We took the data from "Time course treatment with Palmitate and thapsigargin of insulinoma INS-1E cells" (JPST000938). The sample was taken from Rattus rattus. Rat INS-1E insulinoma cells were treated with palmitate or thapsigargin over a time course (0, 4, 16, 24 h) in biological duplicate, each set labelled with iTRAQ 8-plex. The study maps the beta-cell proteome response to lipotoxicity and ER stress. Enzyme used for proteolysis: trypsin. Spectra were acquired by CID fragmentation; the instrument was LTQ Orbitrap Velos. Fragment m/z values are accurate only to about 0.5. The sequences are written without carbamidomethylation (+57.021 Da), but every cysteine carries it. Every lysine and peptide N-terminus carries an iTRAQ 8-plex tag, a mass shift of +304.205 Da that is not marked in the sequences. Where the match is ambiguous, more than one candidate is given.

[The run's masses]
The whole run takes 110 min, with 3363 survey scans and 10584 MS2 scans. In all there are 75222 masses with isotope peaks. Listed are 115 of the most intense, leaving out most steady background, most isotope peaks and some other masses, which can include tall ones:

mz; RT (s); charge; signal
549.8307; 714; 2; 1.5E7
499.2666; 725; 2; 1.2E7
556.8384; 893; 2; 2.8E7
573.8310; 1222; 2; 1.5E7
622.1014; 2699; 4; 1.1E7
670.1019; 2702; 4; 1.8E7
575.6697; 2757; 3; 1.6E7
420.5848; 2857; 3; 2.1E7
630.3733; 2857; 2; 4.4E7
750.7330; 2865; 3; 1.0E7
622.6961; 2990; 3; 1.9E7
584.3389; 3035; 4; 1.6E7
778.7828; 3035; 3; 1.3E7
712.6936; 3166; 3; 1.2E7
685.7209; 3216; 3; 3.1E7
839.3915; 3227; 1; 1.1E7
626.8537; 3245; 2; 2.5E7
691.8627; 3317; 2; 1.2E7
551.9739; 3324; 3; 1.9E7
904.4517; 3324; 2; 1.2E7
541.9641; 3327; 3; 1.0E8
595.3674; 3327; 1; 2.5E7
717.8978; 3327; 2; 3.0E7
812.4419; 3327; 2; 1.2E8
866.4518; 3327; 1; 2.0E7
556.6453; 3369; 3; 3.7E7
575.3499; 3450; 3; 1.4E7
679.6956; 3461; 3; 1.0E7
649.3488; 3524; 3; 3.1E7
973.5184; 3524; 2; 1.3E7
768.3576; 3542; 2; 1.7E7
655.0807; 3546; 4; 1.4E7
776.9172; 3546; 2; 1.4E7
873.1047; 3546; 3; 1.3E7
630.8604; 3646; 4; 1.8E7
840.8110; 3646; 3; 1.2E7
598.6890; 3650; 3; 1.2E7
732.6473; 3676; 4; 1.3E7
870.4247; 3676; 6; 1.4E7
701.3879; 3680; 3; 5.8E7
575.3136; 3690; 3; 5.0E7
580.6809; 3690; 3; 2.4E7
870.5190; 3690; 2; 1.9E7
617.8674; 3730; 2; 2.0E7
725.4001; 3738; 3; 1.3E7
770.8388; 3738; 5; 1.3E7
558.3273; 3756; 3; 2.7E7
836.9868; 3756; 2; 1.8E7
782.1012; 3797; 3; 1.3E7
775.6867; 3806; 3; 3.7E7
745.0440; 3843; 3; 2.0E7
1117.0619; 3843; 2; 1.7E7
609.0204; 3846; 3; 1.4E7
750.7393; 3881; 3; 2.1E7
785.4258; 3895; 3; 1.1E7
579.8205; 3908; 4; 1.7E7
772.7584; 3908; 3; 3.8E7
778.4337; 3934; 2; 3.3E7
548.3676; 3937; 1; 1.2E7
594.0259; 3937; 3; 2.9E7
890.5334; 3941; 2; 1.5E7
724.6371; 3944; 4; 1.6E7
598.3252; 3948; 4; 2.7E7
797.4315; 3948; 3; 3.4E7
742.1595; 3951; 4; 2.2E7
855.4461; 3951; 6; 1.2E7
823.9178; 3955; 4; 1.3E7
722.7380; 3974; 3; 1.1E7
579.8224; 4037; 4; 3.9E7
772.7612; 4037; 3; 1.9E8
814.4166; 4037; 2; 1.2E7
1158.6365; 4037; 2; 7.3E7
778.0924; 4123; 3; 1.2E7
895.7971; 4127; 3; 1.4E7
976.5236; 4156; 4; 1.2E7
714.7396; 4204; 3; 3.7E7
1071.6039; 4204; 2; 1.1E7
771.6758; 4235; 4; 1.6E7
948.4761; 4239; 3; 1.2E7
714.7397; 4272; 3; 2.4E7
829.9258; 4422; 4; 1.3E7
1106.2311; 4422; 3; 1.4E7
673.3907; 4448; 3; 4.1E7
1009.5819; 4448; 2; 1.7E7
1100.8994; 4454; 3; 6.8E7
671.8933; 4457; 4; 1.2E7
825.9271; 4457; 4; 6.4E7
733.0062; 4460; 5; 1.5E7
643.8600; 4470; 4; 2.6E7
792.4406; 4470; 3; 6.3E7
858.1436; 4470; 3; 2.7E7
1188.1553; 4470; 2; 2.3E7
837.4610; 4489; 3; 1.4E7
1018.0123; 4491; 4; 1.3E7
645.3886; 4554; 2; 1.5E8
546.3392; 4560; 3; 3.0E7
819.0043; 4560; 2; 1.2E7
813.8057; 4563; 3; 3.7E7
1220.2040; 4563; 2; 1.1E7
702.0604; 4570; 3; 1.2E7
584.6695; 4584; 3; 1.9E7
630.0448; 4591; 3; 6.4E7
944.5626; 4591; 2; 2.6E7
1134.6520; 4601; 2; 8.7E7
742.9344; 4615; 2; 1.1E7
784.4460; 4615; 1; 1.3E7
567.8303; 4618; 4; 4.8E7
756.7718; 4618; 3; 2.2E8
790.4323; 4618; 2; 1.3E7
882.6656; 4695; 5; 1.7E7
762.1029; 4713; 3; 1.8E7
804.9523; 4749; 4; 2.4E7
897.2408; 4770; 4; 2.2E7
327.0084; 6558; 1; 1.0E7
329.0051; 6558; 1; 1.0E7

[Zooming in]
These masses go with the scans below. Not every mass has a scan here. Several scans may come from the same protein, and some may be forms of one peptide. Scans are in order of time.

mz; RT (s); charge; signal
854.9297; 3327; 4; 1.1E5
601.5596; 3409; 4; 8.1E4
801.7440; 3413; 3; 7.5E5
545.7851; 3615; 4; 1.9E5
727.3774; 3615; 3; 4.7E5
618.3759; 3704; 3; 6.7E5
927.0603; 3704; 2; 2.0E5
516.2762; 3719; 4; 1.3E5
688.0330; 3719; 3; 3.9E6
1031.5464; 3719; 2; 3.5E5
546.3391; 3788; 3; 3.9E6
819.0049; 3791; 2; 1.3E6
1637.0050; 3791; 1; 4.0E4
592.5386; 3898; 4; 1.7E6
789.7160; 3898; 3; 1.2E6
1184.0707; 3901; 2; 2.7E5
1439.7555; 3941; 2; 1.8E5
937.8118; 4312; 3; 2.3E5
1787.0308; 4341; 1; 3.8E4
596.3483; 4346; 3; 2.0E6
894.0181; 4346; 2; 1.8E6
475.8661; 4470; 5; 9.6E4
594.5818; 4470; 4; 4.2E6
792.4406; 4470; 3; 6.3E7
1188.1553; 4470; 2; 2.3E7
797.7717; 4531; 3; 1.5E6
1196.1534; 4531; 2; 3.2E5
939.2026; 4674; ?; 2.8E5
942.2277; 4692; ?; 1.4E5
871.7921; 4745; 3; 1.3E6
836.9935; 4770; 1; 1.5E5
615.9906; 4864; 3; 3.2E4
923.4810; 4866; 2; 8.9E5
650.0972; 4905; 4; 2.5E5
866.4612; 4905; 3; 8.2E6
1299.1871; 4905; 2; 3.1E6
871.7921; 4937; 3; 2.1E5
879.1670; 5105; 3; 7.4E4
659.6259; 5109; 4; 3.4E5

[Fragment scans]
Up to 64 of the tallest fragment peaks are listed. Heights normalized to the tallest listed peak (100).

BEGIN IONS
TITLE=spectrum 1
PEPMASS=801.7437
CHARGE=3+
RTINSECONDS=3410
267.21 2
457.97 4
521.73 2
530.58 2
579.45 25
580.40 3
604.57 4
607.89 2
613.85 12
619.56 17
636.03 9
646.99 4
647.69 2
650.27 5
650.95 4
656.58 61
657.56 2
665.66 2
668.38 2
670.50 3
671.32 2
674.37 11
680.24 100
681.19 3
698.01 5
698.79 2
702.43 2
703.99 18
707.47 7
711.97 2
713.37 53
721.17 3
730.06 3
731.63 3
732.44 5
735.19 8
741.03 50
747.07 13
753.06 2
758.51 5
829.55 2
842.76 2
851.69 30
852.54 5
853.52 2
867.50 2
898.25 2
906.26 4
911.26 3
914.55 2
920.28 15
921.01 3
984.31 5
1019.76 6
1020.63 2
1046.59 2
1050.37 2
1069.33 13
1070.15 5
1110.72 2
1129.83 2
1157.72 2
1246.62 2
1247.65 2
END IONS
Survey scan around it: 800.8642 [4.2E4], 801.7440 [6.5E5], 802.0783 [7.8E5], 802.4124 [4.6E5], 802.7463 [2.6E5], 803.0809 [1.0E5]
Annotation: y6 = 702.43, y10 = 1046.59, y12 +LS = 1246.62, b6 = 914.55, b6++ = 457.97, b8 +QD = 1157.72, b8++ = 579.45, b9++ +L = 636.03, b11++ +ST = 730.06, b12++ +G = 758.51, b14++ +AD = 851.69, b15++ +H = 920.28, b15+++ = 613.85, b16+++ +Q = 656.58, b17++ +A = 1019.76, b17+++ = 680.24, b18++ +V = 1069.33, b18+++ = 713.37, b19+++ +T = 747.07, b17-H2O+++ or b17-NH3+++ = 674.37
First choice: GRLGPEQDLSTGADHQAVTF [very strong]

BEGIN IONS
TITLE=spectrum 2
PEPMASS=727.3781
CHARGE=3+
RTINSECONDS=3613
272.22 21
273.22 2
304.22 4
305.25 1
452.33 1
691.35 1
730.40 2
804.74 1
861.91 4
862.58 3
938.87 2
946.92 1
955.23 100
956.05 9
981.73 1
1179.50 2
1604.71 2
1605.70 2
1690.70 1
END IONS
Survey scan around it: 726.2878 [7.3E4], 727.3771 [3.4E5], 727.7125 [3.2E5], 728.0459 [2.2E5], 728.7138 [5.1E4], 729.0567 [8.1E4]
Annotation: y2 +PR = 272.22, b1 +F = 452.33, b3 +YD = 730.40, b8++ = 861.91, b10++ +AD = 955.23
First choice: FYDNW[Dioxidation]IKDADPR [very weak]

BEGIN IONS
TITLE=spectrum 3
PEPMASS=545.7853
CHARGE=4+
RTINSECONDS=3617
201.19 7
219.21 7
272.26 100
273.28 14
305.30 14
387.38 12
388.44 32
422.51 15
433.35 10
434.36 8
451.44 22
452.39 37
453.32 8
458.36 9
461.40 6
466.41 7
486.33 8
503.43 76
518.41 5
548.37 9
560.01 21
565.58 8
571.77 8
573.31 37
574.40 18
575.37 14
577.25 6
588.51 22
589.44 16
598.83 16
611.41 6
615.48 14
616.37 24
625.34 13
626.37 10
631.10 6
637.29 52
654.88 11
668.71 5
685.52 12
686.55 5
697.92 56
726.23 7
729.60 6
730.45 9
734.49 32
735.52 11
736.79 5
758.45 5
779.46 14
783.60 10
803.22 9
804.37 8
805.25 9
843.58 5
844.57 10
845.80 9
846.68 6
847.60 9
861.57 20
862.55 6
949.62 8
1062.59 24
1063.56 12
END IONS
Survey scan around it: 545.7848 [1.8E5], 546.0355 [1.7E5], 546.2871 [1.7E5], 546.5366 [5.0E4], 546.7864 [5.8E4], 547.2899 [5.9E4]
Annotation: y2 +PR = 272.26, y3 +D = 387.38, y4 +A = 458.36, y5 +D = 573.31, y6++ +K = 503.43, y7++ +I = 560.01, y9++ +NW[Dioxidation] = 726.23, y10++ +D = 783.60, b1 +F = 452.39, b2 +Y = 615.48, b3 +D = 730.45, b4 +N = 844.57, b5 +W[Dioxidation] = 1062.59, b6++ +I = 588.51, b1 M+1 = 453.32, y5 M+1 = 574.40, b5 M+1 = 1063.56
First choice: FYDNW[Dioxidation]IKDADPR [strong]

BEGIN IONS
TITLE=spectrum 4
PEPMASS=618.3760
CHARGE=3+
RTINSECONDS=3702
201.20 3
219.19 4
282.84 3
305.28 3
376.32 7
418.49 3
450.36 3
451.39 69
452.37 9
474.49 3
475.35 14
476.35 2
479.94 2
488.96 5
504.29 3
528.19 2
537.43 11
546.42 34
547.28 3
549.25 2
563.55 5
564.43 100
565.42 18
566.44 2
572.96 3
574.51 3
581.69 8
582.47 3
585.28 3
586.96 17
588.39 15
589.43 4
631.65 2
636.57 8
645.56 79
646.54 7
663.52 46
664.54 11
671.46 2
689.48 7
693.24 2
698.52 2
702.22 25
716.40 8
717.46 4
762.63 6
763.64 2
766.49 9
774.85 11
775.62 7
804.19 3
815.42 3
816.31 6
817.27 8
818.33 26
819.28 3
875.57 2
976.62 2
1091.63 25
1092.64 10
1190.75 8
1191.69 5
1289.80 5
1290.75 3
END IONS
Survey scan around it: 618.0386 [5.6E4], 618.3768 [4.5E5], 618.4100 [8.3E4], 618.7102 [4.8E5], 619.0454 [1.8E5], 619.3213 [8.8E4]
Annotation: y1 +K = 451.39, y2 +I = 564.43, y2++ = 282.84, y3 +V = 663.52, y4 +V = 762.63, b1 +A = 376.32, b2 +V = 475.35, b3 +L = 588.39, b4 +T = 689.48, b6 +EG = 875.57, b7 +T = 976.62, b7++ = 488.96, b8 +D = 1091.63, b9 +V = 1190.75, b10 +V = 1289.80, b10++ = 645.56, b11++ +I = 702.22, b4-H2O = 671.46, b7-H2O++ = 479.94, b8-H2O++ = 537.43, b9-H2O++ = 586.96, b8++ or y2-H2O = 546.42, y1 M+1 = 452.37, b2 M+1 = 476.35, y2 M+1 = 565.42, b3 M+1 = 589.43, y3 M+1 = 664.54, y4 M+1 = 763.64, b8 M+1 = 1092.64, b9 M+1 = 1191.69, b10 M+1 = 1290.75
First choice: AVLTEGTDVVIK [very strong]

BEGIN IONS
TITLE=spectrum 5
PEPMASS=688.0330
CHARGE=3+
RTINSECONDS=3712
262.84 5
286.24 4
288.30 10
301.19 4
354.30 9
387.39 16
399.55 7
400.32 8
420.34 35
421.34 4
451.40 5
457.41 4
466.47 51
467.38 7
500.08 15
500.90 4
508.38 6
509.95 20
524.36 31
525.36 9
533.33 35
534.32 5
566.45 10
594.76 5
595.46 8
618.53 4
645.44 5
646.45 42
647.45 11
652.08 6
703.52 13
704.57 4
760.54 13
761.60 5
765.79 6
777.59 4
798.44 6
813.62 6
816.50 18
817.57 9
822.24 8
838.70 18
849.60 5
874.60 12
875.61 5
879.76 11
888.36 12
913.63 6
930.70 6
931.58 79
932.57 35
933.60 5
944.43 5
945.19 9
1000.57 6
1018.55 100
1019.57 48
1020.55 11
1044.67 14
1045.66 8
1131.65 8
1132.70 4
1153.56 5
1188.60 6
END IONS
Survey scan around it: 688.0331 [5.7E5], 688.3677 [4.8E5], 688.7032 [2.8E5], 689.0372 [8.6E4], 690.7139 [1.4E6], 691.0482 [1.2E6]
Annotation: y2 +IR = 288.30, y3 +V = 387.39, y4 +H = 524.36, y4++ = 262.84, y6 +EY = 816.50, y8 +SD = 1018.55, y8++ = 509.95, y10 +GI = 1188.60, y11++ +N = 652.08, y15++ = 822.24, b1 +D = 420.34, b2 +I = 533.33, b3 +L = 646.45, b4 +G = 703.52, b5 +G = 760.54, b6 +N = 874.60, b8 +GI = 1044.67, b13++ = 838.70, b14++ +V = 888.36, y6-H2O = 798.44, y8-H2O = 1000.57, a3 = 618.53, y7++ or b7++ = 466.47, y9++ or b9++ = 566.45, y7 or b7 = 931.58, b1 M+1 = 421.34, y4 M+1 = 525.36, b2 M+1 = 534.32, b3 M+1 = 647.45, b4 M+1 = 704.57, b5 M+1 = 761.60, y6 M+1 = 817.57, b6 M+1 = 875.61, y8 M+1 = 1019.57, b8 M+1 = 1045.66
First choice: DILGGNGISDEYHVIR [very strong]

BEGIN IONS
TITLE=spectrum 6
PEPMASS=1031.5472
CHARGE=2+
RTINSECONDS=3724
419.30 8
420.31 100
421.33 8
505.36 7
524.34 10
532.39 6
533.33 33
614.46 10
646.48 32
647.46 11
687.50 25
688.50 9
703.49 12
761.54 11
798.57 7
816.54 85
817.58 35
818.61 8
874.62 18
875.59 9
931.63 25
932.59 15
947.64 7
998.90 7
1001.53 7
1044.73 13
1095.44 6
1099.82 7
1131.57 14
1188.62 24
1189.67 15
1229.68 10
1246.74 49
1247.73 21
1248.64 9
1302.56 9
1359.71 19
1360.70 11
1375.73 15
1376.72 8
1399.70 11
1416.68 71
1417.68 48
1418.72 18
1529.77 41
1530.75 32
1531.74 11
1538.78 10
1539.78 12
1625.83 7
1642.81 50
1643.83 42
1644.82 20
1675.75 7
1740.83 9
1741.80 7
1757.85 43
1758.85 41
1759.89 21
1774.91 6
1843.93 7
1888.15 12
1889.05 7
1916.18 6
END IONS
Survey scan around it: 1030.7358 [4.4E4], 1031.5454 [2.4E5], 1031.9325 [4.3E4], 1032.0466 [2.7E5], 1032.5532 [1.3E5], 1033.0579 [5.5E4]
The same neutral mass as scan 5, in a different charge state and at about the same time. Shared peaks include scan 5's b2, b3, b4, b6, b8, y4, y6 and y10.
Annotation: y4 = 524.34, y5 +Y = 687.50, y6 +E = 816.54, y9 +ISD = 1131.57, y10 +G = 1188.62, y11 +N = 1302.56, y12 +G = 1359.71, y13 +G = 1416.68, y14 +L = 1529.77, y15 +I = 1642.81, b1 +D = 420.31, b2 +I = 533.33, b3 +L = 646.48, b4 +G = 703.49, b6 +GN = 874.62, b7 +G = 931.63, b8 +I = 1044.73, b10 +SD = 1246.74, b11 +E = 1375.73, b12 +Y = 1538.78, b13 +H = 1675.75, b14 +V = 1774.91, b15 +I = 1888.15, y6-H2O = 798.57, y8-NH3 = 1001.53, y13-NH3 = 1399.70, y15-NH3 = 1625.83, b10-NH3 = 1229.68, a2 = 505.36, b1 M+1 = 421.33, b3 M+1 = 647.46, y5 M+1 = 688.50, y6 M+1 = 817.58, b6 M+1 = 875.59, b7 M+1 = 932.59, y10 M+1 = 1189.67, b10 M+1 = 1247.73, y12 M+1 = 1360.70, b11 M+1 = 1376.72, y13 M+1 = 1417.68, y14 M+1 = 1530.75, b12 M+1 = 1539.78, y15 M+1 = 1643.83, b15 M+1 = 1889.05
First choice: DILGGNGISDEYHVIR [very strong]

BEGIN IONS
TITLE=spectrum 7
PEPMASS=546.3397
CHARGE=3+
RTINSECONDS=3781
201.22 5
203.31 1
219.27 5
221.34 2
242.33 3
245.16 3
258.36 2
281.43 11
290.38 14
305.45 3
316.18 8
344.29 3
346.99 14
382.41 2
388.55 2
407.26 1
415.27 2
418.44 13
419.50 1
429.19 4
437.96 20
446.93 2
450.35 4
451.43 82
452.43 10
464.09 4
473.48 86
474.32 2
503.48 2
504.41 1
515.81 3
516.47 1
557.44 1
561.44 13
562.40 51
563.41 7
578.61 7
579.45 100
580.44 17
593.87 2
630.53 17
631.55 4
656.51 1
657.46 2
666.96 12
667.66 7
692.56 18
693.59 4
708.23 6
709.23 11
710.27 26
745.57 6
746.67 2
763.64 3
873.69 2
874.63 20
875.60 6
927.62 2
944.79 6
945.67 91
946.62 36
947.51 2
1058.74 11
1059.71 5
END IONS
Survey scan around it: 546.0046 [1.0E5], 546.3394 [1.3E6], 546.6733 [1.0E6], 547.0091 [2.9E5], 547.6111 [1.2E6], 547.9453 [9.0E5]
Annotation: y1 +K = 451.43, y2 +Q = 579.45, y2++ = 290.38, y3 +I = 692.56, y3++ = 346.99, y4 +A = 763.64, y5++ +E = 446.93, b1 +L = 418.44, b3 +LV = 630.53, b4 +D = 745.57, b5 +E = 874.63, b6 +A = 945.67, b6++ = 473.48, b7 +I = 1058.74, b8++ +Q = 593.87, y2-H2O = 561.44, y2-NH3 = 562.40, b6-H2O = 927.62, b5++ or y5-H2O++ = 437.96, b1 M+1 = 419.50, y1 M+1 = 452.43, y2-NH3 M+1 = 563.41, y2 M+1 = 580.44, b3 M+1 = 631.55, y3 M+1 = 693.59, b4 M+1 = 746.67, b6 M+1 = 946.62, b7 M+1 = 1059.71
First choice: LLVDEAIQK [very strong]

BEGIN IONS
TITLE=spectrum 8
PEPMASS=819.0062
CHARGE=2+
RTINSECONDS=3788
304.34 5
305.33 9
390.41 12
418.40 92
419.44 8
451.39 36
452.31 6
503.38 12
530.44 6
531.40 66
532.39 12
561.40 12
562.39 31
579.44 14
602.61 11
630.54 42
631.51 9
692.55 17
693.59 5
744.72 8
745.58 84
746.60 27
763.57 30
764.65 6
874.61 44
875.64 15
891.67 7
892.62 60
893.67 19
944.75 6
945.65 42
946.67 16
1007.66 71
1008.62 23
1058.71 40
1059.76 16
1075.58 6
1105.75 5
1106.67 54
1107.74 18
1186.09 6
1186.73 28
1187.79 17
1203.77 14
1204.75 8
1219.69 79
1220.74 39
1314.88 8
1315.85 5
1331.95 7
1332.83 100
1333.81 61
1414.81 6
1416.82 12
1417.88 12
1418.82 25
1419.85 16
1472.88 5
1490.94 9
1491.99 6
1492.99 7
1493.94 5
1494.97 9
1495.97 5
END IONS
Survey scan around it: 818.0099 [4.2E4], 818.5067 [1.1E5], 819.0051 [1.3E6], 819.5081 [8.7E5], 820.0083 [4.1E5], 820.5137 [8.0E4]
The same neutral mass as scan 7, at another charge and at about the same time. Recurring here: that scan's b4, b5, b6, b7, y1, y2, y3 and y4.
Annotation: y1 +K = 451.39, y2 +Q = 579.44, y3 +I = 692.55, y4 +A = 763.57, y5 +E = 892.62, y6 +D = 1007.66, y7 +V = 1106.67, y8 +L = 1219.69, b1 +L = 418.40, b2 +L = 531.40, b3 +V = 630.54, b4 +D = 745.58, b5 +E = 874.61, b6 +A = 945.65, b7 +I = 1058.71, b8 +Q = 1186.73, y2-H2O = 561.40, y2-NH3 = 562.39, a1 = 390.41, a2 = 503.38, a3 = 602.61, b1 M+1 = 419.44, y1 M+1 = 452.31, b2 M+1 = 532.39, b3 M+1 = 631.51, y3 M+1 = 693.59, y4 M+1 = 764.65, y5 M+1 = 893.67, b6 M+1 = 946.67, y6 M+1 = 1008.62, b7 M+1 = 1059.76, y7 M+1 = 1107.74, b8 M+1 = 1187.79, y8 M+1 = 1220.74
First choice: LLVDEAIQK [very strong]

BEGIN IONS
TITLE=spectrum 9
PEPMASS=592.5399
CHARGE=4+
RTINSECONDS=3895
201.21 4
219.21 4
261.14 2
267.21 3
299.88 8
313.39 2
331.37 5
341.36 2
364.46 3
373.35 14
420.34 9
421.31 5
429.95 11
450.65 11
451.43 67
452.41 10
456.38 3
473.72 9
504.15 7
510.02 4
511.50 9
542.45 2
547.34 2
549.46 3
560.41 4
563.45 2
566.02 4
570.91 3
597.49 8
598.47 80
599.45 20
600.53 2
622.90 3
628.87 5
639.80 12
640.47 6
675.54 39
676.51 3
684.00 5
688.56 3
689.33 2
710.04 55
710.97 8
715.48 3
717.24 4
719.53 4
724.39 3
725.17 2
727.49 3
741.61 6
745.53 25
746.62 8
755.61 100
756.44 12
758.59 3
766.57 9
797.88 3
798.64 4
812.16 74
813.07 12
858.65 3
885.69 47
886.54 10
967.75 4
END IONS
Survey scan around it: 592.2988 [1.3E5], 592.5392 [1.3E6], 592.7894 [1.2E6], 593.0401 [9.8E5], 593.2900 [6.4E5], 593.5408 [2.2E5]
Annotation: y1 +K = 451.43, y2 +F = 598.47, y2++ = 299.88, y3 +M[Oxidation] = 745.53, y3++ = 373.35, y4 +L = 858.65, y4++ = 429.95, b1 +D = 420.34, b2 +E = 549.46, b4 +GL = 719.53, b8++ = 639.80, b9++ +A = 675.54, b10++ +C = 755.61, b11++ +L = 812.16, b12++ +M[Oxidation] = 885.69, y3-H2O = 727.49, y1 M+1 = 452.41, y2 M+1 = 599.45, y3 M+1 = 746.62
First choice: DEGLHCDFACLM[Oxidation]FK [very strong]

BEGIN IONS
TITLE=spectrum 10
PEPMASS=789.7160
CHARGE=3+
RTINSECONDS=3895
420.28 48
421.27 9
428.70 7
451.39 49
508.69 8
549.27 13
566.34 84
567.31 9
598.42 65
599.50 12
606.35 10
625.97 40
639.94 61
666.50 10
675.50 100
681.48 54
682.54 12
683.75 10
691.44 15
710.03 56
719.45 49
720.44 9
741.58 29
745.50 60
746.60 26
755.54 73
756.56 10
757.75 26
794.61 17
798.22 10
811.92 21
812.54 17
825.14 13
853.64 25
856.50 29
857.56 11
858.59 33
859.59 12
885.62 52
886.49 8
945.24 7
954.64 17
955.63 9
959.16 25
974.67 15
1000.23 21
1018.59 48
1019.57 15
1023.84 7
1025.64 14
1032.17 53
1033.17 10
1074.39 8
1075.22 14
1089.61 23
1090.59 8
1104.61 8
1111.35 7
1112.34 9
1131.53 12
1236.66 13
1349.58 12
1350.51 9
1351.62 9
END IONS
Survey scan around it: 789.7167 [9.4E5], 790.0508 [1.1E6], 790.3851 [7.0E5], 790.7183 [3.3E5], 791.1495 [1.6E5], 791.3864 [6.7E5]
Same neutral mass as scan 9, in a different charge state and at about the same time. The peaks in common include scan 9's b9++, b10++, b11++, b12++, y1, y2, y3 and y4.
Annotation: y1 +K = 451.39, y2 +F = 598.42, y3 +M[Oxidation] = 745.50, y4 +L = 858.59, y5 +C = 1018.59, y6 +A = 1089.61, y7 +F = 1236.66, y10++ +HCD = 825.14, y13++ +EGL = 974.67, b1 +D = 420.28, b2 +E = 549.27, b3 +G = 606.35, b4 +L = 719.45, b5 +H = 856.50, b5++ = 428.70, b7 +CD = 1131.53, b7++ = 566.34, b8++ +F = 639.94, b9 +A = 1349.58, b9++ = 675.50, b10++ +C = 755.54, b11++ +L = 811.92, b12++ +M[Oxidation] = 885.62, b13++ +F = 959.16, b9-H2O++ = 666.50, a4 = 691.44, b1 M+1 = 421.27, y2 M+1 = 599.50, b4 M+1 = 720.44, y3 M+1 = 746.60, b5 M+1 = 857.56, y4 M+1 = 859.59, y5 M+1 = 1019.57, y6 M+1 = 1090.59, b9 M+1 = 1350.51
First choice: DEGLHCDFACLM[Oxidation]FK [very strong]

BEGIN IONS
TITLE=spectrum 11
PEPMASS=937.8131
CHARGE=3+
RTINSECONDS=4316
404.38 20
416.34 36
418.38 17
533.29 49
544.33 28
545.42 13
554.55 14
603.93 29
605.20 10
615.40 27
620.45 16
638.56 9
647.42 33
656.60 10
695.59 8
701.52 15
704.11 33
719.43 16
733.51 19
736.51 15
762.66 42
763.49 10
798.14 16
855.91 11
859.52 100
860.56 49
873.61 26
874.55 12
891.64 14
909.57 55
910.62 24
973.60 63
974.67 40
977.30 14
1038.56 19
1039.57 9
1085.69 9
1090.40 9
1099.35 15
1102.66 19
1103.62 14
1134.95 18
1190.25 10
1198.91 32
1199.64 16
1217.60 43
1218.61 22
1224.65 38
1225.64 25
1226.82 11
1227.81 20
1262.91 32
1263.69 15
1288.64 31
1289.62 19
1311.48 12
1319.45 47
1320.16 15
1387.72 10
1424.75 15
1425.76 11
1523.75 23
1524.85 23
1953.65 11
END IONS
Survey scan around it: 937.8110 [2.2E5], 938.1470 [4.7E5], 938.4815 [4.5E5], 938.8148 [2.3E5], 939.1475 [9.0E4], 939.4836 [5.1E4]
Annotation: y4 = 416.34, y5 +Q = 544.33, y6 +A = 615.40, y8 +PF = 859.52, y9 +N = 973.60, y10 +E = 1102.66, y11 +D = 1217.60, y12 +A = 1288.64, y13 +V = 1387.72, b1 +V = 404.38, b5 = 733.51, b7 +GT = 891.64, b8 +M[Oxidation] = 1038.56, b10 +SV = 1224.65, b11++ +S = 656.60, b12 +L = 1424.75, b13 +V = 1523.75, b13++ = 762.66, b14++ +A = 798.14, b15++ +D = 855.91, b17++ +EN = 977.30, b19++ +PF = 1099.35, b20++ +A = 1134.95, b21++ +Q = 1198.91, b23++ +GA = 1262.91, b24++ +L = 1319.45, y11-H2O = 1199.64, b12-H2O++ = 704.11, y5 M+1 = 545.42, y8 M+1 = 860.56, y9 M+1 = 974.67, b8 M+1 = 1039.57, y10 M+1 = 1103.62, y11 M+1 = 1218.61, b10 M+1 = 1225.64, y12 M+1 = 1289.62, b12 M+1 = 1425.76, b13 M+1 = 1524.85
First choice: VSNGAGTM[Oxidation]SVSLVADENPFAQGALR [very strong]

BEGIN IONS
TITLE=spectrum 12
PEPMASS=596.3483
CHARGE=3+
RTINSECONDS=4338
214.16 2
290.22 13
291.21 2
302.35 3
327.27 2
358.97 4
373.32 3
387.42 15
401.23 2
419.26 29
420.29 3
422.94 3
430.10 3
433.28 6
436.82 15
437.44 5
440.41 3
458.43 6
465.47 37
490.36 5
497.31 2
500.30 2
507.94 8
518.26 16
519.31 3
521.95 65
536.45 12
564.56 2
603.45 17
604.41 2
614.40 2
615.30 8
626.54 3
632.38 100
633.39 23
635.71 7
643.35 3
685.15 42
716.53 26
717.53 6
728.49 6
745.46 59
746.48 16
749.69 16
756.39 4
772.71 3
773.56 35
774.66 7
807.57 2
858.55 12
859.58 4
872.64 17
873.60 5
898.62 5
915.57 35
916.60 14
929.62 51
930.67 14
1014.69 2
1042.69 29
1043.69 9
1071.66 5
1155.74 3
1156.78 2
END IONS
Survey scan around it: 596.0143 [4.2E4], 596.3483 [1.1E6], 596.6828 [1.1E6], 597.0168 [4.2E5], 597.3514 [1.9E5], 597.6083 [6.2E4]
Annotation: y2 +DR = 290.22, y3 +E = 419.26, y4 +V = 518.26, y5 +N = 632.38, y6 +I = 745.46, y6++ = 373.32, y7 +L = 858.55, y8 +G = 915.57, y8++ = 458.43, y9 +V = 1014.69, y9++ = 507.94, y10 +G = 1071.66, y10++ = 536.45, b1 +Q = 433.28, b2 +G = 490.36, b3 +L = 603.45, b4 +I = 716.53, b5 +G = 773.56, b5++ = 387.42, b6 +V = 872.64, b6++ = 436.82, b7 +G = 929.62, b7++ = 465.47, b8 +L = 1042.69, b8++ = 521.95, b9 +I = 1155.74, b11++ +NV = 685.15, b12++ +E = 749.69, y3-H2O = 401.23, y5-H2O = 614.40, y5-NH3 = 615.30, y6-NH3 = 728.49, b10-H2O++ = 626.54, y3 M+1 = 420.29, y4 M+1 = 519.31, b3 M+1 = 604.41, y5 M+1 = 633.39, b4 M+1 = 717.53, y6 M+1 = 746.48, b5 M+1 = 774.66, y7 M+1 = 859.58, b6 M+1 = 873.60, y8 M+1 = 916.60, b7 M+1 = 930.67, b8 M+1 = 1043.69, b9 M+1 = 1156.78
First choice: QGLIGVGLINVEDR [very strong]

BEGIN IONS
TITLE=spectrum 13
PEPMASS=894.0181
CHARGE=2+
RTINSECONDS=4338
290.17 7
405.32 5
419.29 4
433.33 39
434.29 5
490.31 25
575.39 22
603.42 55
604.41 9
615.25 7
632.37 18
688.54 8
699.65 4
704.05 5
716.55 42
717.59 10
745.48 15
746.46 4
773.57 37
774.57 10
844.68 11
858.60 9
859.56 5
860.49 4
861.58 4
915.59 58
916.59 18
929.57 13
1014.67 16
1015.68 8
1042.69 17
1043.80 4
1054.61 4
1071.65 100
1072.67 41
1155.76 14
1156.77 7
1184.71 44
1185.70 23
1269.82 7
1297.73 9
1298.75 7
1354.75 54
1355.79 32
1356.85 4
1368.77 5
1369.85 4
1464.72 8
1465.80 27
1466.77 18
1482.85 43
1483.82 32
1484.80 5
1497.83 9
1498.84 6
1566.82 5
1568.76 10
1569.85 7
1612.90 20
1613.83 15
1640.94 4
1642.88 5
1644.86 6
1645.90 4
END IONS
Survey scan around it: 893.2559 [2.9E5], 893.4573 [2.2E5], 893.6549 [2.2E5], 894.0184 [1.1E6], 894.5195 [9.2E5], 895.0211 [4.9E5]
Same neutral mass as scan 12, in a different charge state and at about the same time. The peaks in common include scan 12's y2, y3, y5, y6, y7, y8, y9 and y10.
Annotation: y2 +DR = 290.17, y3 +E = 419.29, y5 +NV = 632.37, y6 +I = 745.48, y7 +L = 858.60, y8 +G = 915.59, y9 +V = 1014.67, y10 +G = 1071.65, y11 +I = 1184.71, y12 +L = 1297.73, y13 +G = 1354.75, b1 +Q = 433.33, b2 +G = 490.31, b3 +L = 603.42, b4 +I = 716.55, b5 +G = 773.57, b7 +VG = 929.57, b8 +L = 1042.69, b9 +I = 1155.76, b10 +N = 1269.82, b11 +V = 1368.77, b12 +E = 1497.83, b13 +D = 1612.90, y5-NH3 = 615.25, y10-NH3 = 1054.61, a1 = 405.32, a3 = 575.39, a4 = 688.54, a6 = 844.68, b1 M+1 = 434.29, b3 M+1 = 604.41, b4 M+1 = 717.59, y6 M+1 = 746.46, b5 M+1 = 774.57, y7 M+1 = 859.56, y8 M+1 = 916.59, y9 M+1 = 1015.68, b8 M+1 = 1043.80, y10 M+1 = 1072.67, b9 M+1 = 1156.77, y11 M+1 = 1185.70, y12 M+1 = 1298.75, y13 M+1 = 1355.79, b11 M+1 = 1369.85, b12 M+1 = 1498.84, b13 M+1 = 1613.83
First choice: QGLIGVGLINVEDR [very strong]

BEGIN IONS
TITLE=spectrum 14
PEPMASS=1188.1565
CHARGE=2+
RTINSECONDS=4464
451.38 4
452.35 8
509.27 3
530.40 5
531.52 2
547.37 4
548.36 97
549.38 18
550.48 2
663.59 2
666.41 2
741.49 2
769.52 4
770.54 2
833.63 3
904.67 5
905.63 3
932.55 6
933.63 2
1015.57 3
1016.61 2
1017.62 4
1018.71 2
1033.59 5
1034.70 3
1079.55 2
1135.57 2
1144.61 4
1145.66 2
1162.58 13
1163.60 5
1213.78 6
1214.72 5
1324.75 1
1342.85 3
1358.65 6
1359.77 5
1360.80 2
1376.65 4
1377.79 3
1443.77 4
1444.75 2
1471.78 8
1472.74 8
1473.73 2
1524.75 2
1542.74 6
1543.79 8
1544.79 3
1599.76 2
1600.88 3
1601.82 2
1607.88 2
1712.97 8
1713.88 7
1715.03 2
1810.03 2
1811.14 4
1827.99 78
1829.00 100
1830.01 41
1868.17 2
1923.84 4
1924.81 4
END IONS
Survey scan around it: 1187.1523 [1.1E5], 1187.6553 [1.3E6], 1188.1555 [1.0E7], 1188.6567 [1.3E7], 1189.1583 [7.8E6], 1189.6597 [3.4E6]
Annotation: y1 +K = 451.38, y2 +P = 548.36, y5 +GLD = 833.63, y6 +A = 904.67, y7 +I = 1017.62, y9 +PV = 1213.78, y10 +E = 1342.85, b1 +F = 452.35, b2 +G = 509.27, b4 +PY = 769.52, b5 +Y = 932.55, b6 +T = 1033.59, b7 +E = 1162.58, b9 +PV = 1358.65, b10 +I = 1471.78, b11 +A = 1542.74, b13 +GL = 1712.97, b14 +D = 1827.99, y2-H2O = 530.40, b6-H2O = 1015.57, b7-H2O = 1144.61, b11-H2O = 1524.75, b14-H2O = 1810.03, y2-H2O M+1 = 531.52, y2 M+1 = 549.38, b4 M+1 = 770.54, y6 M+1 = 905.63, b5 M+1 = 933.63, b6-H2O M+1 = 1016.61, y7 M+1 = 1018.71, b6 M+1 = 1034.70, b7-H2O M+1 = 1145.66, b7 M+1 = 1163.60, y9 M+1 = 1214.72, b9 M+1 = 1359.77, b10 M+1 = 1472.74, b13 M+1 = 1713.88, b14 M+1 = 1829.00
First choice: FGPYYTEPVIAGLDPK [very strong]

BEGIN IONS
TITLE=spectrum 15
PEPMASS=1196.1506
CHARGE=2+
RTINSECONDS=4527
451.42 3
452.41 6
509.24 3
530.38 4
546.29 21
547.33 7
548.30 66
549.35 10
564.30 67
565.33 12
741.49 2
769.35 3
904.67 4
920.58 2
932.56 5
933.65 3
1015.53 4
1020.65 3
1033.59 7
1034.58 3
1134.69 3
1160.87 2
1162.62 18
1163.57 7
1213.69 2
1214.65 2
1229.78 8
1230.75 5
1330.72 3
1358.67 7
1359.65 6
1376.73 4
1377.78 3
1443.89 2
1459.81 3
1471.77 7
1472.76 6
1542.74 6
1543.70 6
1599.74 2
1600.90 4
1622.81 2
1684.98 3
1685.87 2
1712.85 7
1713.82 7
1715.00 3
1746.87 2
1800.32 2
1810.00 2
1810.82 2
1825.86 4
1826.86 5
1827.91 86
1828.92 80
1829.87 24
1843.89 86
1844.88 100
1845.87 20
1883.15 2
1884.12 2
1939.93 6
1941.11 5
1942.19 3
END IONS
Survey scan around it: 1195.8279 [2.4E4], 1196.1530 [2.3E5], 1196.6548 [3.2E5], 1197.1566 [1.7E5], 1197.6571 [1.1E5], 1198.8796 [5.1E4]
Relative to scan 14, the neutral mass is about 15.99 Da heavier. Shared peaks include scan 14's b4, b5, b7, b10, b11, b13, b14 and y1. Shifted by that mass: scan 14's y2 to 564.30, y6 to 920.58, y9 to 1229.78.
Annotation: y1 +K = 451.42, y2 +P[Oxidation] = 564.30, y6 = 920.58, y9 +PVI = 1229.78, y11 +TE = 1459.81, y12 +Y = 1622.81, y15 +GPY = 1939.93, b2 +FG = 509.24, b4 +PY = 769.35, b5 +Y = 932.56, b7 +TE = 1162.62, b10 +PVI = 1471.77, b11 +A = 1542.74, b12 +G = 1599.74, b13 +L = 1712.85, b14 +D = 1827.91, y2-H2O = 546.29, b6-H2O = 1015.53, b14-H2O = 1810.00, a4 = 741.49, a7 = 1134.69, a9 = 1330.72, a13 = 1684.98, y2 M+1 = 565.33, b5 M+1 = 933.65, b7 M+1 = 1163.57, y9 M+1 = 1230.75, b10 M+1 = 1472.76, b11 M+1 = 1543.70, b13 M+1 = 1713.82, b14-H2O M+1 = 1810.82, b14 M+1 = 1828.92
First choice: FGPYYTEPVIAGLDP[Oxidation]K [moderate]

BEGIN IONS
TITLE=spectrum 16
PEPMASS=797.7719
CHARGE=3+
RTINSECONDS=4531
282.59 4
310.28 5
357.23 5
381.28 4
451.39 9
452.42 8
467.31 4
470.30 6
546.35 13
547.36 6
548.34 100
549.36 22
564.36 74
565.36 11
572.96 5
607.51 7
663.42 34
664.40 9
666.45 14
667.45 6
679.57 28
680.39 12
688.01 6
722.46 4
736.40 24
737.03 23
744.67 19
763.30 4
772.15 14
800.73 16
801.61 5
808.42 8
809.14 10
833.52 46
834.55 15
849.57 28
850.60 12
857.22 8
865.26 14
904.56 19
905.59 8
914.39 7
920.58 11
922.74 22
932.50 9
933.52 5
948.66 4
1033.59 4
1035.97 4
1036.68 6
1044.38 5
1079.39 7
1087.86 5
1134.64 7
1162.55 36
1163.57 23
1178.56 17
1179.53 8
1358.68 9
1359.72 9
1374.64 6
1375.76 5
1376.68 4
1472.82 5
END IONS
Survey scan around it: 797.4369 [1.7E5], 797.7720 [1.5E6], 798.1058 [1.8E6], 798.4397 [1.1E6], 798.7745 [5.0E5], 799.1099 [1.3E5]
Annotation: -
First choice: unidentified

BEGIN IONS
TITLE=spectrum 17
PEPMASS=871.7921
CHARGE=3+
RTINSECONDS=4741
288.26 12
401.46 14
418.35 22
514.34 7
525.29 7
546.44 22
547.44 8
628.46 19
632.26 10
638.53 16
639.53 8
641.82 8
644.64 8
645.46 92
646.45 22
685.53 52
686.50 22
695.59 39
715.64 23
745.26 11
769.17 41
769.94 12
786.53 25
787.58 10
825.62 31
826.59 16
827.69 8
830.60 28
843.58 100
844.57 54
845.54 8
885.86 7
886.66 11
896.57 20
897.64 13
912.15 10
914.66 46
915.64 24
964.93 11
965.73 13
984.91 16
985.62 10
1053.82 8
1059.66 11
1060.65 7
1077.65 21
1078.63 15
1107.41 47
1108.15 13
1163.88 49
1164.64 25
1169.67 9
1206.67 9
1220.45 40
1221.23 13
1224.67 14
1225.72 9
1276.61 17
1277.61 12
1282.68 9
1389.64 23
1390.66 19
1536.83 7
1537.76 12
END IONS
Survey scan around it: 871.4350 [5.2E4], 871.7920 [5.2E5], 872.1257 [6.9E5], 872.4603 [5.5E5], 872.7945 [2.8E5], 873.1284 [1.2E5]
Annotation: y2 +LR = 288.26, y3 +L = 401.46, y4 +L = 514.34, y5 +N = 628.46, y6 +G = 685.53, y7 +T = 786.53, y8 +G = 843.58, y10 +YA = 1077.65, y11 +F = 1224.67, b1 +I = 418.35, b2 +Q = 546.44, b3 +V = 645.46, b8 = 1276.61, b9 +I = 1389.64, b9++ = 695.59, b10 +F = 1536.83, b10++ = 769.17, b12++ +YA = 885.86, b14++ +GT = 964.93, b17++ +GNL = 1107.41, b18++ +L = 1163.88, b19++ +L = 1220.45, y9-H2O = 896.57, y10-H2O = 1059.66, y11-H2O = 1206.67, y9 or b13++ = 914.66, b2 M+1 = 547.44, b3 M+1 = 646.45, y6 M+1 = 686.50, y7 M+1 = 787.58, y8 M+1 = 844.57, y9-H2O M+1 = 897.64, y10 M+1 = 1078.63, y11 M+1 = 1225.72, b8 M+1 = 1277.61, b9 M+1 = 1390.66
First choice: IQVP[Oxidation]NCDEIFYAGTGNLLLR [moderate]

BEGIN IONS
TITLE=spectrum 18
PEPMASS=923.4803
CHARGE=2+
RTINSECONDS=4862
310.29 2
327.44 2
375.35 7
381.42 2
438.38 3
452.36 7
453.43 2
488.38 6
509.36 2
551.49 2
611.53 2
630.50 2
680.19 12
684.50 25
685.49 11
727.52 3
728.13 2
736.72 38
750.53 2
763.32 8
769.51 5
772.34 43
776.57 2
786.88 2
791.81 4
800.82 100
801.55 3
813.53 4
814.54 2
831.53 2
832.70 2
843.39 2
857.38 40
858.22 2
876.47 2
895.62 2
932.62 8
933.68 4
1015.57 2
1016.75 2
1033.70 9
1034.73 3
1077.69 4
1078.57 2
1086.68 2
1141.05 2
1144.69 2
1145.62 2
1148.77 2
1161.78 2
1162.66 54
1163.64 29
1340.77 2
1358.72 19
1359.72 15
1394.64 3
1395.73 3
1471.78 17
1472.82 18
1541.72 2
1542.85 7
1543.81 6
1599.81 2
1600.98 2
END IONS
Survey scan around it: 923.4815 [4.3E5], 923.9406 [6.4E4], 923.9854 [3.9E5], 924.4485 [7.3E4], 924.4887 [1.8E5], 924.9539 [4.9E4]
Relative to scan 14, the neutral mass is about 529.35 Da lighter. The peaks in common include scan 14's b2, b4, b5, b6, b7, b9, b10 and b11. Moved by the same mass: that scan's y6 to 375.35 (y4 here), y7 to 488.38 (y5 here), y9 to 684.50 (y7 here), y10 to 813.53 (y8 here).
Annotation: y4 = 375.35, y5 +I = 488.38, y7 +PV = 684.50, y8 +E = 813.53, y10 +YT = 1077.69, y13 +GPY = 1394.64, b1 +F = 452.36, b2 +G = 509.36, b4 +PY = 769.51, b5 +Y = 932.62, b6 +T = 1033.70, b7 +E = 1162.66, b9 +PV = 1358.72, b10 +I = 1471.78, b11 +A = 1542.85, b6-H2O = 1015.57, b7-H2O = 1144.69, b9-H2O = 1340.77, b1 M+1 = 453.43, y7 M+1 = 685.49, y8 M+1 = 814.54, b5 M+1 = 933.68, b6 M+1 = 1034.73, y10 M+1 = 1078.57, b7 M+1 = 1163.64, b9 M+1 = 1359.72, y13 M+1 = 1395.73, b10 M+1 = 1472.82, b11 M+1 = 1543.81
First choice: FGPYYTEPVIAGLD [very strong]

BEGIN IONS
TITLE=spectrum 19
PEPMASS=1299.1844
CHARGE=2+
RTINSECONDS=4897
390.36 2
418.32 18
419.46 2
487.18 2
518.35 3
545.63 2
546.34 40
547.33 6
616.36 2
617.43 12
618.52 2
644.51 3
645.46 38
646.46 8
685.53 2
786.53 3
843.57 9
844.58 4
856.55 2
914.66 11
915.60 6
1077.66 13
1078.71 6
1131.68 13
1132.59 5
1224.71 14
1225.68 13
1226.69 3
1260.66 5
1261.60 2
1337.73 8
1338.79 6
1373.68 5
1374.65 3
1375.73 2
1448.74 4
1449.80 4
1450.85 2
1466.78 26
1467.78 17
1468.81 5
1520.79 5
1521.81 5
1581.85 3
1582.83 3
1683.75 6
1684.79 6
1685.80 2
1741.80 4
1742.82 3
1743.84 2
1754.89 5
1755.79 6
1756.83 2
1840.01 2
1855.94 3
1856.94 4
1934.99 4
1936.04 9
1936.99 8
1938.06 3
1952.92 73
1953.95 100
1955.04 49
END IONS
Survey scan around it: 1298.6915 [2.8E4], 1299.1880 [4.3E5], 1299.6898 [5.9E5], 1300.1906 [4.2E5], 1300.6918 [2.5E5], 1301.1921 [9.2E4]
Annotation: y6 = 685.53, y7 +T = 786.53, y8 +G = 843.57, y9 +A = 914.66, y10 +Y = 1077.66, y11 +F = 1224.71, y12 +I = 1337.73, y13 +E = 1466.78, y14 +D = 1581.85, y15 +C = 1741.80, y16 +N = 1855.94, y17 +P = 1952.92, b1 +I = 418.32, b2 +Q = 546.34, b3 +V = 645.46, b5 +PN = 856.55, b7 +CD = 1131.68, b8 +E = 1260.66, b9 +I = 1373.68, b10 +F = 1520.79, b11 +Y = 1683.75, b12 +A = 1754.89, y13-H2O = 1448.74, y13-NH3 = 1449.80, y17-H2O = 1934.99, y17-NH3 = 1936.04, a1 = 390.36, a2 = 518.35, a3 = 617.43, b1 M+1 = 419.46, b2 M+1 = 547.33, b3 M+1 = 646.46, y8 M+1 = 844.58, y9 M+1 = 915.60, y10 M+1 = 1078.71, b7 M+1 = 1132.59, y11 M+1 = 1225.68, b8 M+1 = 1261.60, y12 M+1 = 1338.79, b9 M+1 = 1374.65, y13-NH3 M+1 = 1450.85, y13 M+1 = 1467.78, b10 M+1 = 1521.81, y14 M+1 = 1582.83, b11 M+1 = 1684.79, y15 M+1 = 1742.82, b12 M+1 = 1755.79, y16 M+1 = 1856.94, y17-NH3 M+1 = 1936.99, y17 M+1 = 1953.95
First choice: IQVPNCDEIFYAGTGNLLLR [very strong]

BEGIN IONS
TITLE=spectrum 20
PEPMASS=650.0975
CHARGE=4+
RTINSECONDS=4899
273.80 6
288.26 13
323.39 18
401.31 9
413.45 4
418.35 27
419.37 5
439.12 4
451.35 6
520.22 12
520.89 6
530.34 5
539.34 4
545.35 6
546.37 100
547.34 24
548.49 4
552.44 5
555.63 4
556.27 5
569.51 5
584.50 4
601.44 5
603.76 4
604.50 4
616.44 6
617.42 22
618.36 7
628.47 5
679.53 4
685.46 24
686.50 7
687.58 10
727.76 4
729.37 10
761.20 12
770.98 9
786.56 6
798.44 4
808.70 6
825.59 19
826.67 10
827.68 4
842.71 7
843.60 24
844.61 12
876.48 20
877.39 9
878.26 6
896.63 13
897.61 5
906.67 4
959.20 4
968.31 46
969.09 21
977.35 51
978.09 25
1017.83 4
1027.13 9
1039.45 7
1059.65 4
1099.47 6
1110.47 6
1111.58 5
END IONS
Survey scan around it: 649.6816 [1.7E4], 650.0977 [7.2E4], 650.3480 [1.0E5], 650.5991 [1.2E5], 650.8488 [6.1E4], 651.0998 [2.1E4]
Same neutral mass as scan 19, in a different charge state and at about the same time. Shared peaks include scan 19's b1, b2, y6, y7 and y8.
Annotation: y2 +LR = 288.26, y3 +L = 401.31, y6 +GNL = 685.46, y7 +T = 786.56, y8 +G = 843.60, y10++ +YA = 539.34, y17++ = 977.35, b1 +I = 418.35, b2 +Q = 546.37, b3++ +V = 323.39, b9++ = 687.58, b10++ +F = 761.20, b13++ +YAG = 906.67, y8-H2O = 825.59, y9-H2O = 896.63, y10-H2O = 1059.65, y17-H2O++ = 968.31, a3 = 617.42, b1 M+1 = 419.37, b2 M+1 = 547.34, y6 M+1 = 686.50, y8-H2O M+1 = 826.67, y8 M+1 = 844.61, y9-H2O M+1 = 897.61
First choice: IQVPNCDEIFYAGTGNLLLR [very strong]

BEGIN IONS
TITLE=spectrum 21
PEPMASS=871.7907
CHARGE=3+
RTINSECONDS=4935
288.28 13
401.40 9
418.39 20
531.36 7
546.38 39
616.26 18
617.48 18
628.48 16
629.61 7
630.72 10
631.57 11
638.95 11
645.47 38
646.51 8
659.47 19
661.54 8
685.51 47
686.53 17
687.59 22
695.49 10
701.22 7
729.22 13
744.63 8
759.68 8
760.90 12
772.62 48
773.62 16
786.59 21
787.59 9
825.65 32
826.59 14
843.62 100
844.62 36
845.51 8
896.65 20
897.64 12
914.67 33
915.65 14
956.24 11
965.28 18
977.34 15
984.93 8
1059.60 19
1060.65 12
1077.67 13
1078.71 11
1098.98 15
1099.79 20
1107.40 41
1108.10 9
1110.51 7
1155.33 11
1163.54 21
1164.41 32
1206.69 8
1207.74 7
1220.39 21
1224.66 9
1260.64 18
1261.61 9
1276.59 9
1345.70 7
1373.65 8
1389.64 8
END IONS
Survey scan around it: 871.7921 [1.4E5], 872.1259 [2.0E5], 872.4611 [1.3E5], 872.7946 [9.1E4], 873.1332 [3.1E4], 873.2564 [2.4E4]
Relative to scan 20, the neutral mass is about 15.99 Da heavier. The peaks in common include scan 20's b1, b2, y2, y3, y6, y7 and y8.
Annotation: y2 +LR = 288.28, y3 +L = 401.40, y5 +NL = 628.48, y6 +G = 685.51, y7 +T = 786.59, y8 +G = 843.62, y10 +YA = 1077.67, y11 +F = 1224.66, b1 +I = 418.39, b2 +Q = 546.38, b3 +V = 645.47, b8 = 1276.59, b9 +I = 1389.64, b14++ = 965.28, b17++ +GNL = 1107.40, b18++ +L = 1163.54, b19++ +L = 1220.39, y9-H2O = 896.65, y11-H2O = 1206.69, b14-H2O++ = 956.24, a3 = 617.48, y9 or b13++ = 914.67, y5 M+1 = 629.61, b3 M+1 = 646.51, y6 M+1 = 686.53, y7 M+1 = 787.59, y8 M+1 = 844.62, y10 M+1 = 1078.71
First choice: IQVP[Oxidation]NCDEIFYAGTGNLLLR [moderate]

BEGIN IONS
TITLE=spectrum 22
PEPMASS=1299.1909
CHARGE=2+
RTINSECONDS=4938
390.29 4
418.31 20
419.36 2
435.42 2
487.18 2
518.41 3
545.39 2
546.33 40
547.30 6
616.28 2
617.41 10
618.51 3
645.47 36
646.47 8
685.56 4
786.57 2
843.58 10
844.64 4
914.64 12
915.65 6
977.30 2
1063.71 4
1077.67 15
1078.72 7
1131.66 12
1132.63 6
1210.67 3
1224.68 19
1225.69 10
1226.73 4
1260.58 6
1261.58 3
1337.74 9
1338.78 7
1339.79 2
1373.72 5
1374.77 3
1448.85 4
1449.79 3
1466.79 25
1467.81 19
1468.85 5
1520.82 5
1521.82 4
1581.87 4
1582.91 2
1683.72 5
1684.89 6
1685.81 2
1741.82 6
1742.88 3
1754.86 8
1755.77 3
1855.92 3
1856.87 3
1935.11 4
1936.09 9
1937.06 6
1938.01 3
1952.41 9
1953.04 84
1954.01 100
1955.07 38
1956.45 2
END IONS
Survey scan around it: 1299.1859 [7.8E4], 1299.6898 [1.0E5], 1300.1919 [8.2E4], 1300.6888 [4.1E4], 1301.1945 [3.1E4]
The same neutral mass as scan 20, in a different charge state. The peaks in common include that scan's b1, b2, y6, y7 and y8.
Annotation: y6 = 685.56, y7 +T = 786.57, y8 +G = 843.58, y9 +A = 914.64, y10 +Y = 1077.67, y11 +F = 1224.68, y12 +I = 1337.74, y13 +E = 1466.79, y14 +D = 1581.87, y15 +C = 1741.82, y16 +N = 1855.92, y17 +P = 1953.04, b1 +I = 418.31, b2 +Q = 546.33, b3 +V = 645.47, b7 = 1131.66, b8 +E = 1260.58, b9 +I = 1373.72, b10 +F = 1520.82, b11 +Y = 1683.72, b12 +A = 1754.86, y13-H2O = 1448.85, y17-H2O = 1935.11, y17-NH3 = 1936.09, a1 = 390.29, a2 = 518.41, a3 = 617.41, b1 M+1 = 419.36, b2 M+1 = 547.30, b3 M+1 = 646.47, y8 M+1 = 844.64, y9 M+1 = 915.65, y10 M+1 = 1078.72, b7 M+1 = 1132.63, y11 M+1 = 1225.69, b8 M+1 = 1261.58, y12 M+1 = 1338.78, b9 M+1 = 1374.77, y13 M+1 = 1467.81, b10 M+1 = 1521.82, y14 M+1 = 1582.91, b11 M+1 = 1684.89, y15 M+1 = 1742.88, b12 M+1 = 1755.77, y16 M+1 = 1856.87, y17-NH3 M+1 = 1937.06, y17 M+1 = 1954.01
First choice: IQVPNCDEIFYAGTGNLLLR [very strong]

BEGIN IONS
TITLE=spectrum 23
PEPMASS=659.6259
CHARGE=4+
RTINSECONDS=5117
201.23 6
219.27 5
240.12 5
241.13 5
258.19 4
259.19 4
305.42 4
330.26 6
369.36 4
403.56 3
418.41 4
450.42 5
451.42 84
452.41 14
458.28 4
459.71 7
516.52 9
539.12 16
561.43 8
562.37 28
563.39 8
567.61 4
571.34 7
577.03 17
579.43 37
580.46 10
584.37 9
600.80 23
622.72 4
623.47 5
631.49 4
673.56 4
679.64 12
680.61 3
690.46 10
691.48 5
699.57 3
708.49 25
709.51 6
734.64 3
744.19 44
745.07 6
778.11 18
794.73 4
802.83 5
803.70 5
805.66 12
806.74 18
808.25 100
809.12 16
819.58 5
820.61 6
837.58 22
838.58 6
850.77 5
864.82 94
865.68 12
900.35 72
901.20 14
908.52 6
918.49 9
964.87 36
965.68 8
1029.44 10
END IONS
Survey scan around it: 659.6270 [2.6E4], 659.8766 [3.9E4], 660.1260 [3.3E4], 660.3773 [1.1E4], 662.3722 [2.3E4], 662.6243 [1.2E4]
Annotation: y1 +K = 451.42, y2 +Q = 579.43, y3 +E = 708.49, y4 +E = 837.58, y5 +A = 908.52, b5 = 805.66, b6 +L = 918.49, b7++ +L = 516.52, b10++ +GRL = 679.64, b11++ +E = 744.19, b12++ +Q = 808.25, b13++ +I = 864.82, b14++ +A = 900.35, b15++ +E = 964.87, b16++ +E = 1029.44, y2-H2O = 561.43, y2-NH3 = 562.37, y3-H2O = 690.46, y4-H2O = 819.58, y1 M+1 = 452.41, y2-NH3 M+1 = 563.39, y2 M+1 = 580.46, y3 M+1 = 709.51, y4 M+1 = 838.58
First choice: SNIDALLGRLEQIAEEQK [very strong]

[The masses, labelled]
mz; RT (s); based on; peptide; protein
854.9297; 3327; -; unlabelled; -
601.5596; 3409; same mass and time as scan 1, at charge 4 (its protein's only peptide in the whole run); GRLGPEQDLSTGADHQAVTF; Borcs6 (rests on one peptide)
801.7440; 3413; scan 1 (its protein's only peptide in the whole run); GRLGPEQDLSTGADHQAVTF; Borcs6 (rests on one peptide)
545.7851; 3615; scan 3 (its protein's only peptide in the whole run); FYDNW[Dioxidation]IKDADPR; Elovl7 (rests on one peptide)
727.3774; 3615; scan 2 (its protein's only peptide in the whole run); FYDNW[Dioxidation]IKDADPR (only a guess); Elovl7, if the peptide is right (rests on one peptide)
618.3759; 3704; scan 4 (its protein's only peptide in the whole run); AVLTEGTDVVIK; Iars2 (rests on one peptide)
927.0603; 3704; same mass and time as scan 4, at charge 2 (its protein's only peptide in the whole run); AVLTEGTDVVIK; Iars2 (rests on one peptide)
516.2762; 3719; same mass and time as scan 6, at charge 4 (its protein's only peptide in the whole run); DILGGNGISDEYHVIR; Gcdh (rests on one peptide)
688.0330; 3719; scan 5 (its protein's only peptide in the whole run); DILGGNGISDEYHVIR; Gcdh (rests on one peptide)
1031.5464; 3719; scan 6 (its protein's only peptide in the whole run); DILGGNGISDEYHVIR; Gcdh (rests on one peptide)
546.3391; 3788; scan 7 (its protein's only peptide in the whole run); LLVDEAIQK; Sars1 (rests on one peptide)
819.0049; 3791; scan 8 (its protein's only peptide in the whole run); LLVDEAIQK; Sars1 (rests on one peptide)
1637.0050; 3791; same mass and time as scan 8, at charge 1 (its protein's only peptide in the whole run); LLVDEAIQK; Sars1 (rests on one peptide)
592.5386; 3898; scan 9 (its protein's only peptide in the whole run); DEGLHCDFACLM[Oxidation]FK; Rrm2l1 (rests on one peptide)
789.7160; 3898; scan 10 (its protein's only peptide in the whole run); DEGLHCDFACLM[Oxidation]FK; Rrm2l1 (rests on one peptide)
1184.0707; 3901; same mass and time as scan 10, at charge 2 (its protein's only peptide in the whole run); DEGLHCDFACLM[Oxidation]FK; Rrm2l1 (rests on one peptide)
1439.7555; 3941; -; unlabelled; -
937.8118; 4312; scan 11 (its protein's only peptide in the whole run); VSNGAGTM[Oxidation]SVSLVADENPFAQGALR; GSN of Bos taurus, a contaminant (rests on one peptide)
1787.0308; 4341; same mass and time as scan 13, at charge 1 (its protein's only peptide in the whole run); QGLIGVGLINVEDR; Sbno1 (rests on one peptide)
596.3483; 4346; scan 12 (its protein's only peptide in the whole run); QGLIGVGLINVEDR; Sbno1 (rests on one peptide)
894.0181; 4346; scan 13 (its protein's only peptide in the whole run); QGLIGVGLINVEDR; Sbno1 (rests on one peptide)
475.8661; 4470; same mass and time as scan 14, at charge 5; FGPYYTEPVIAGLDPK; Psmb3
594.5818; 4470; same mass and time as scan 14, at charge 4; FGPYYTEPVIAGLDPK; Psmb3
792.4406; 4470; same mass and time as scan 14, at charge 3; FGPYYTEPVIAGLDPK; Psmb3
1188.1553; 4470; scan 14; FGPYYTEPVIAGLDPK; Psmb3
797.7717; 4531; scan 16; unlabelled; -
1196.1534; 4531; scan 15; FGPYYTEPVIAGLDP[Oxidation]K (uncertain); Psmb3, if the peptide is right
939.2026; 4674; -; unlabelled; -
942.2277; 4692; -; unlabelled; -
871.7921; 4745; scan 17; IQVP[Oxidation]NCDEIFYAGTGNLLLR (uncertain); Copa, if the peptide is right
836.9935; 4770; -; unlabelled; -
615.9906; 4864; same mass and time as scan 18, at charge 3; FGPYYTEPVIAGLD; Psmb3
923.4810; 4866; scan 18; FGPYYTEPVIAGLD; Psmb3
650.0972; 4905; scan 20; IQVPNCDEIFYAGTGNLLLR; Copa
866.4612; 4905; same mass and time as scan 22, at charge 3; IQVPNCDEIFYAGTGNLLLR; Copa
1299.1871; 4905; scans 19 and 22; IQVPNCDEIFYAGTGNLLLR; Copa
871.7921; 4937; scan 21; IQVP[Oxidation]NCDEIFYAGTGNLLLR (uncertain); Copa, if the peptide is right
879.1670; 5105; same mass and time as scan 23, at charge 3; SNIDALLGRLEQIAEEQK; Raly
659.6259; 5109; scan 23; SNIDALLGRLEQIAEEQK; Raly

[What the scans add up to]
- Scans 14 and 18: 2 peptides of Proteasome subunit beta type-3 (Psmb3, P40112, Rattus norvegicus). These scans cover residues 100-115 of its 205 residues. Scan 15 may belong here too.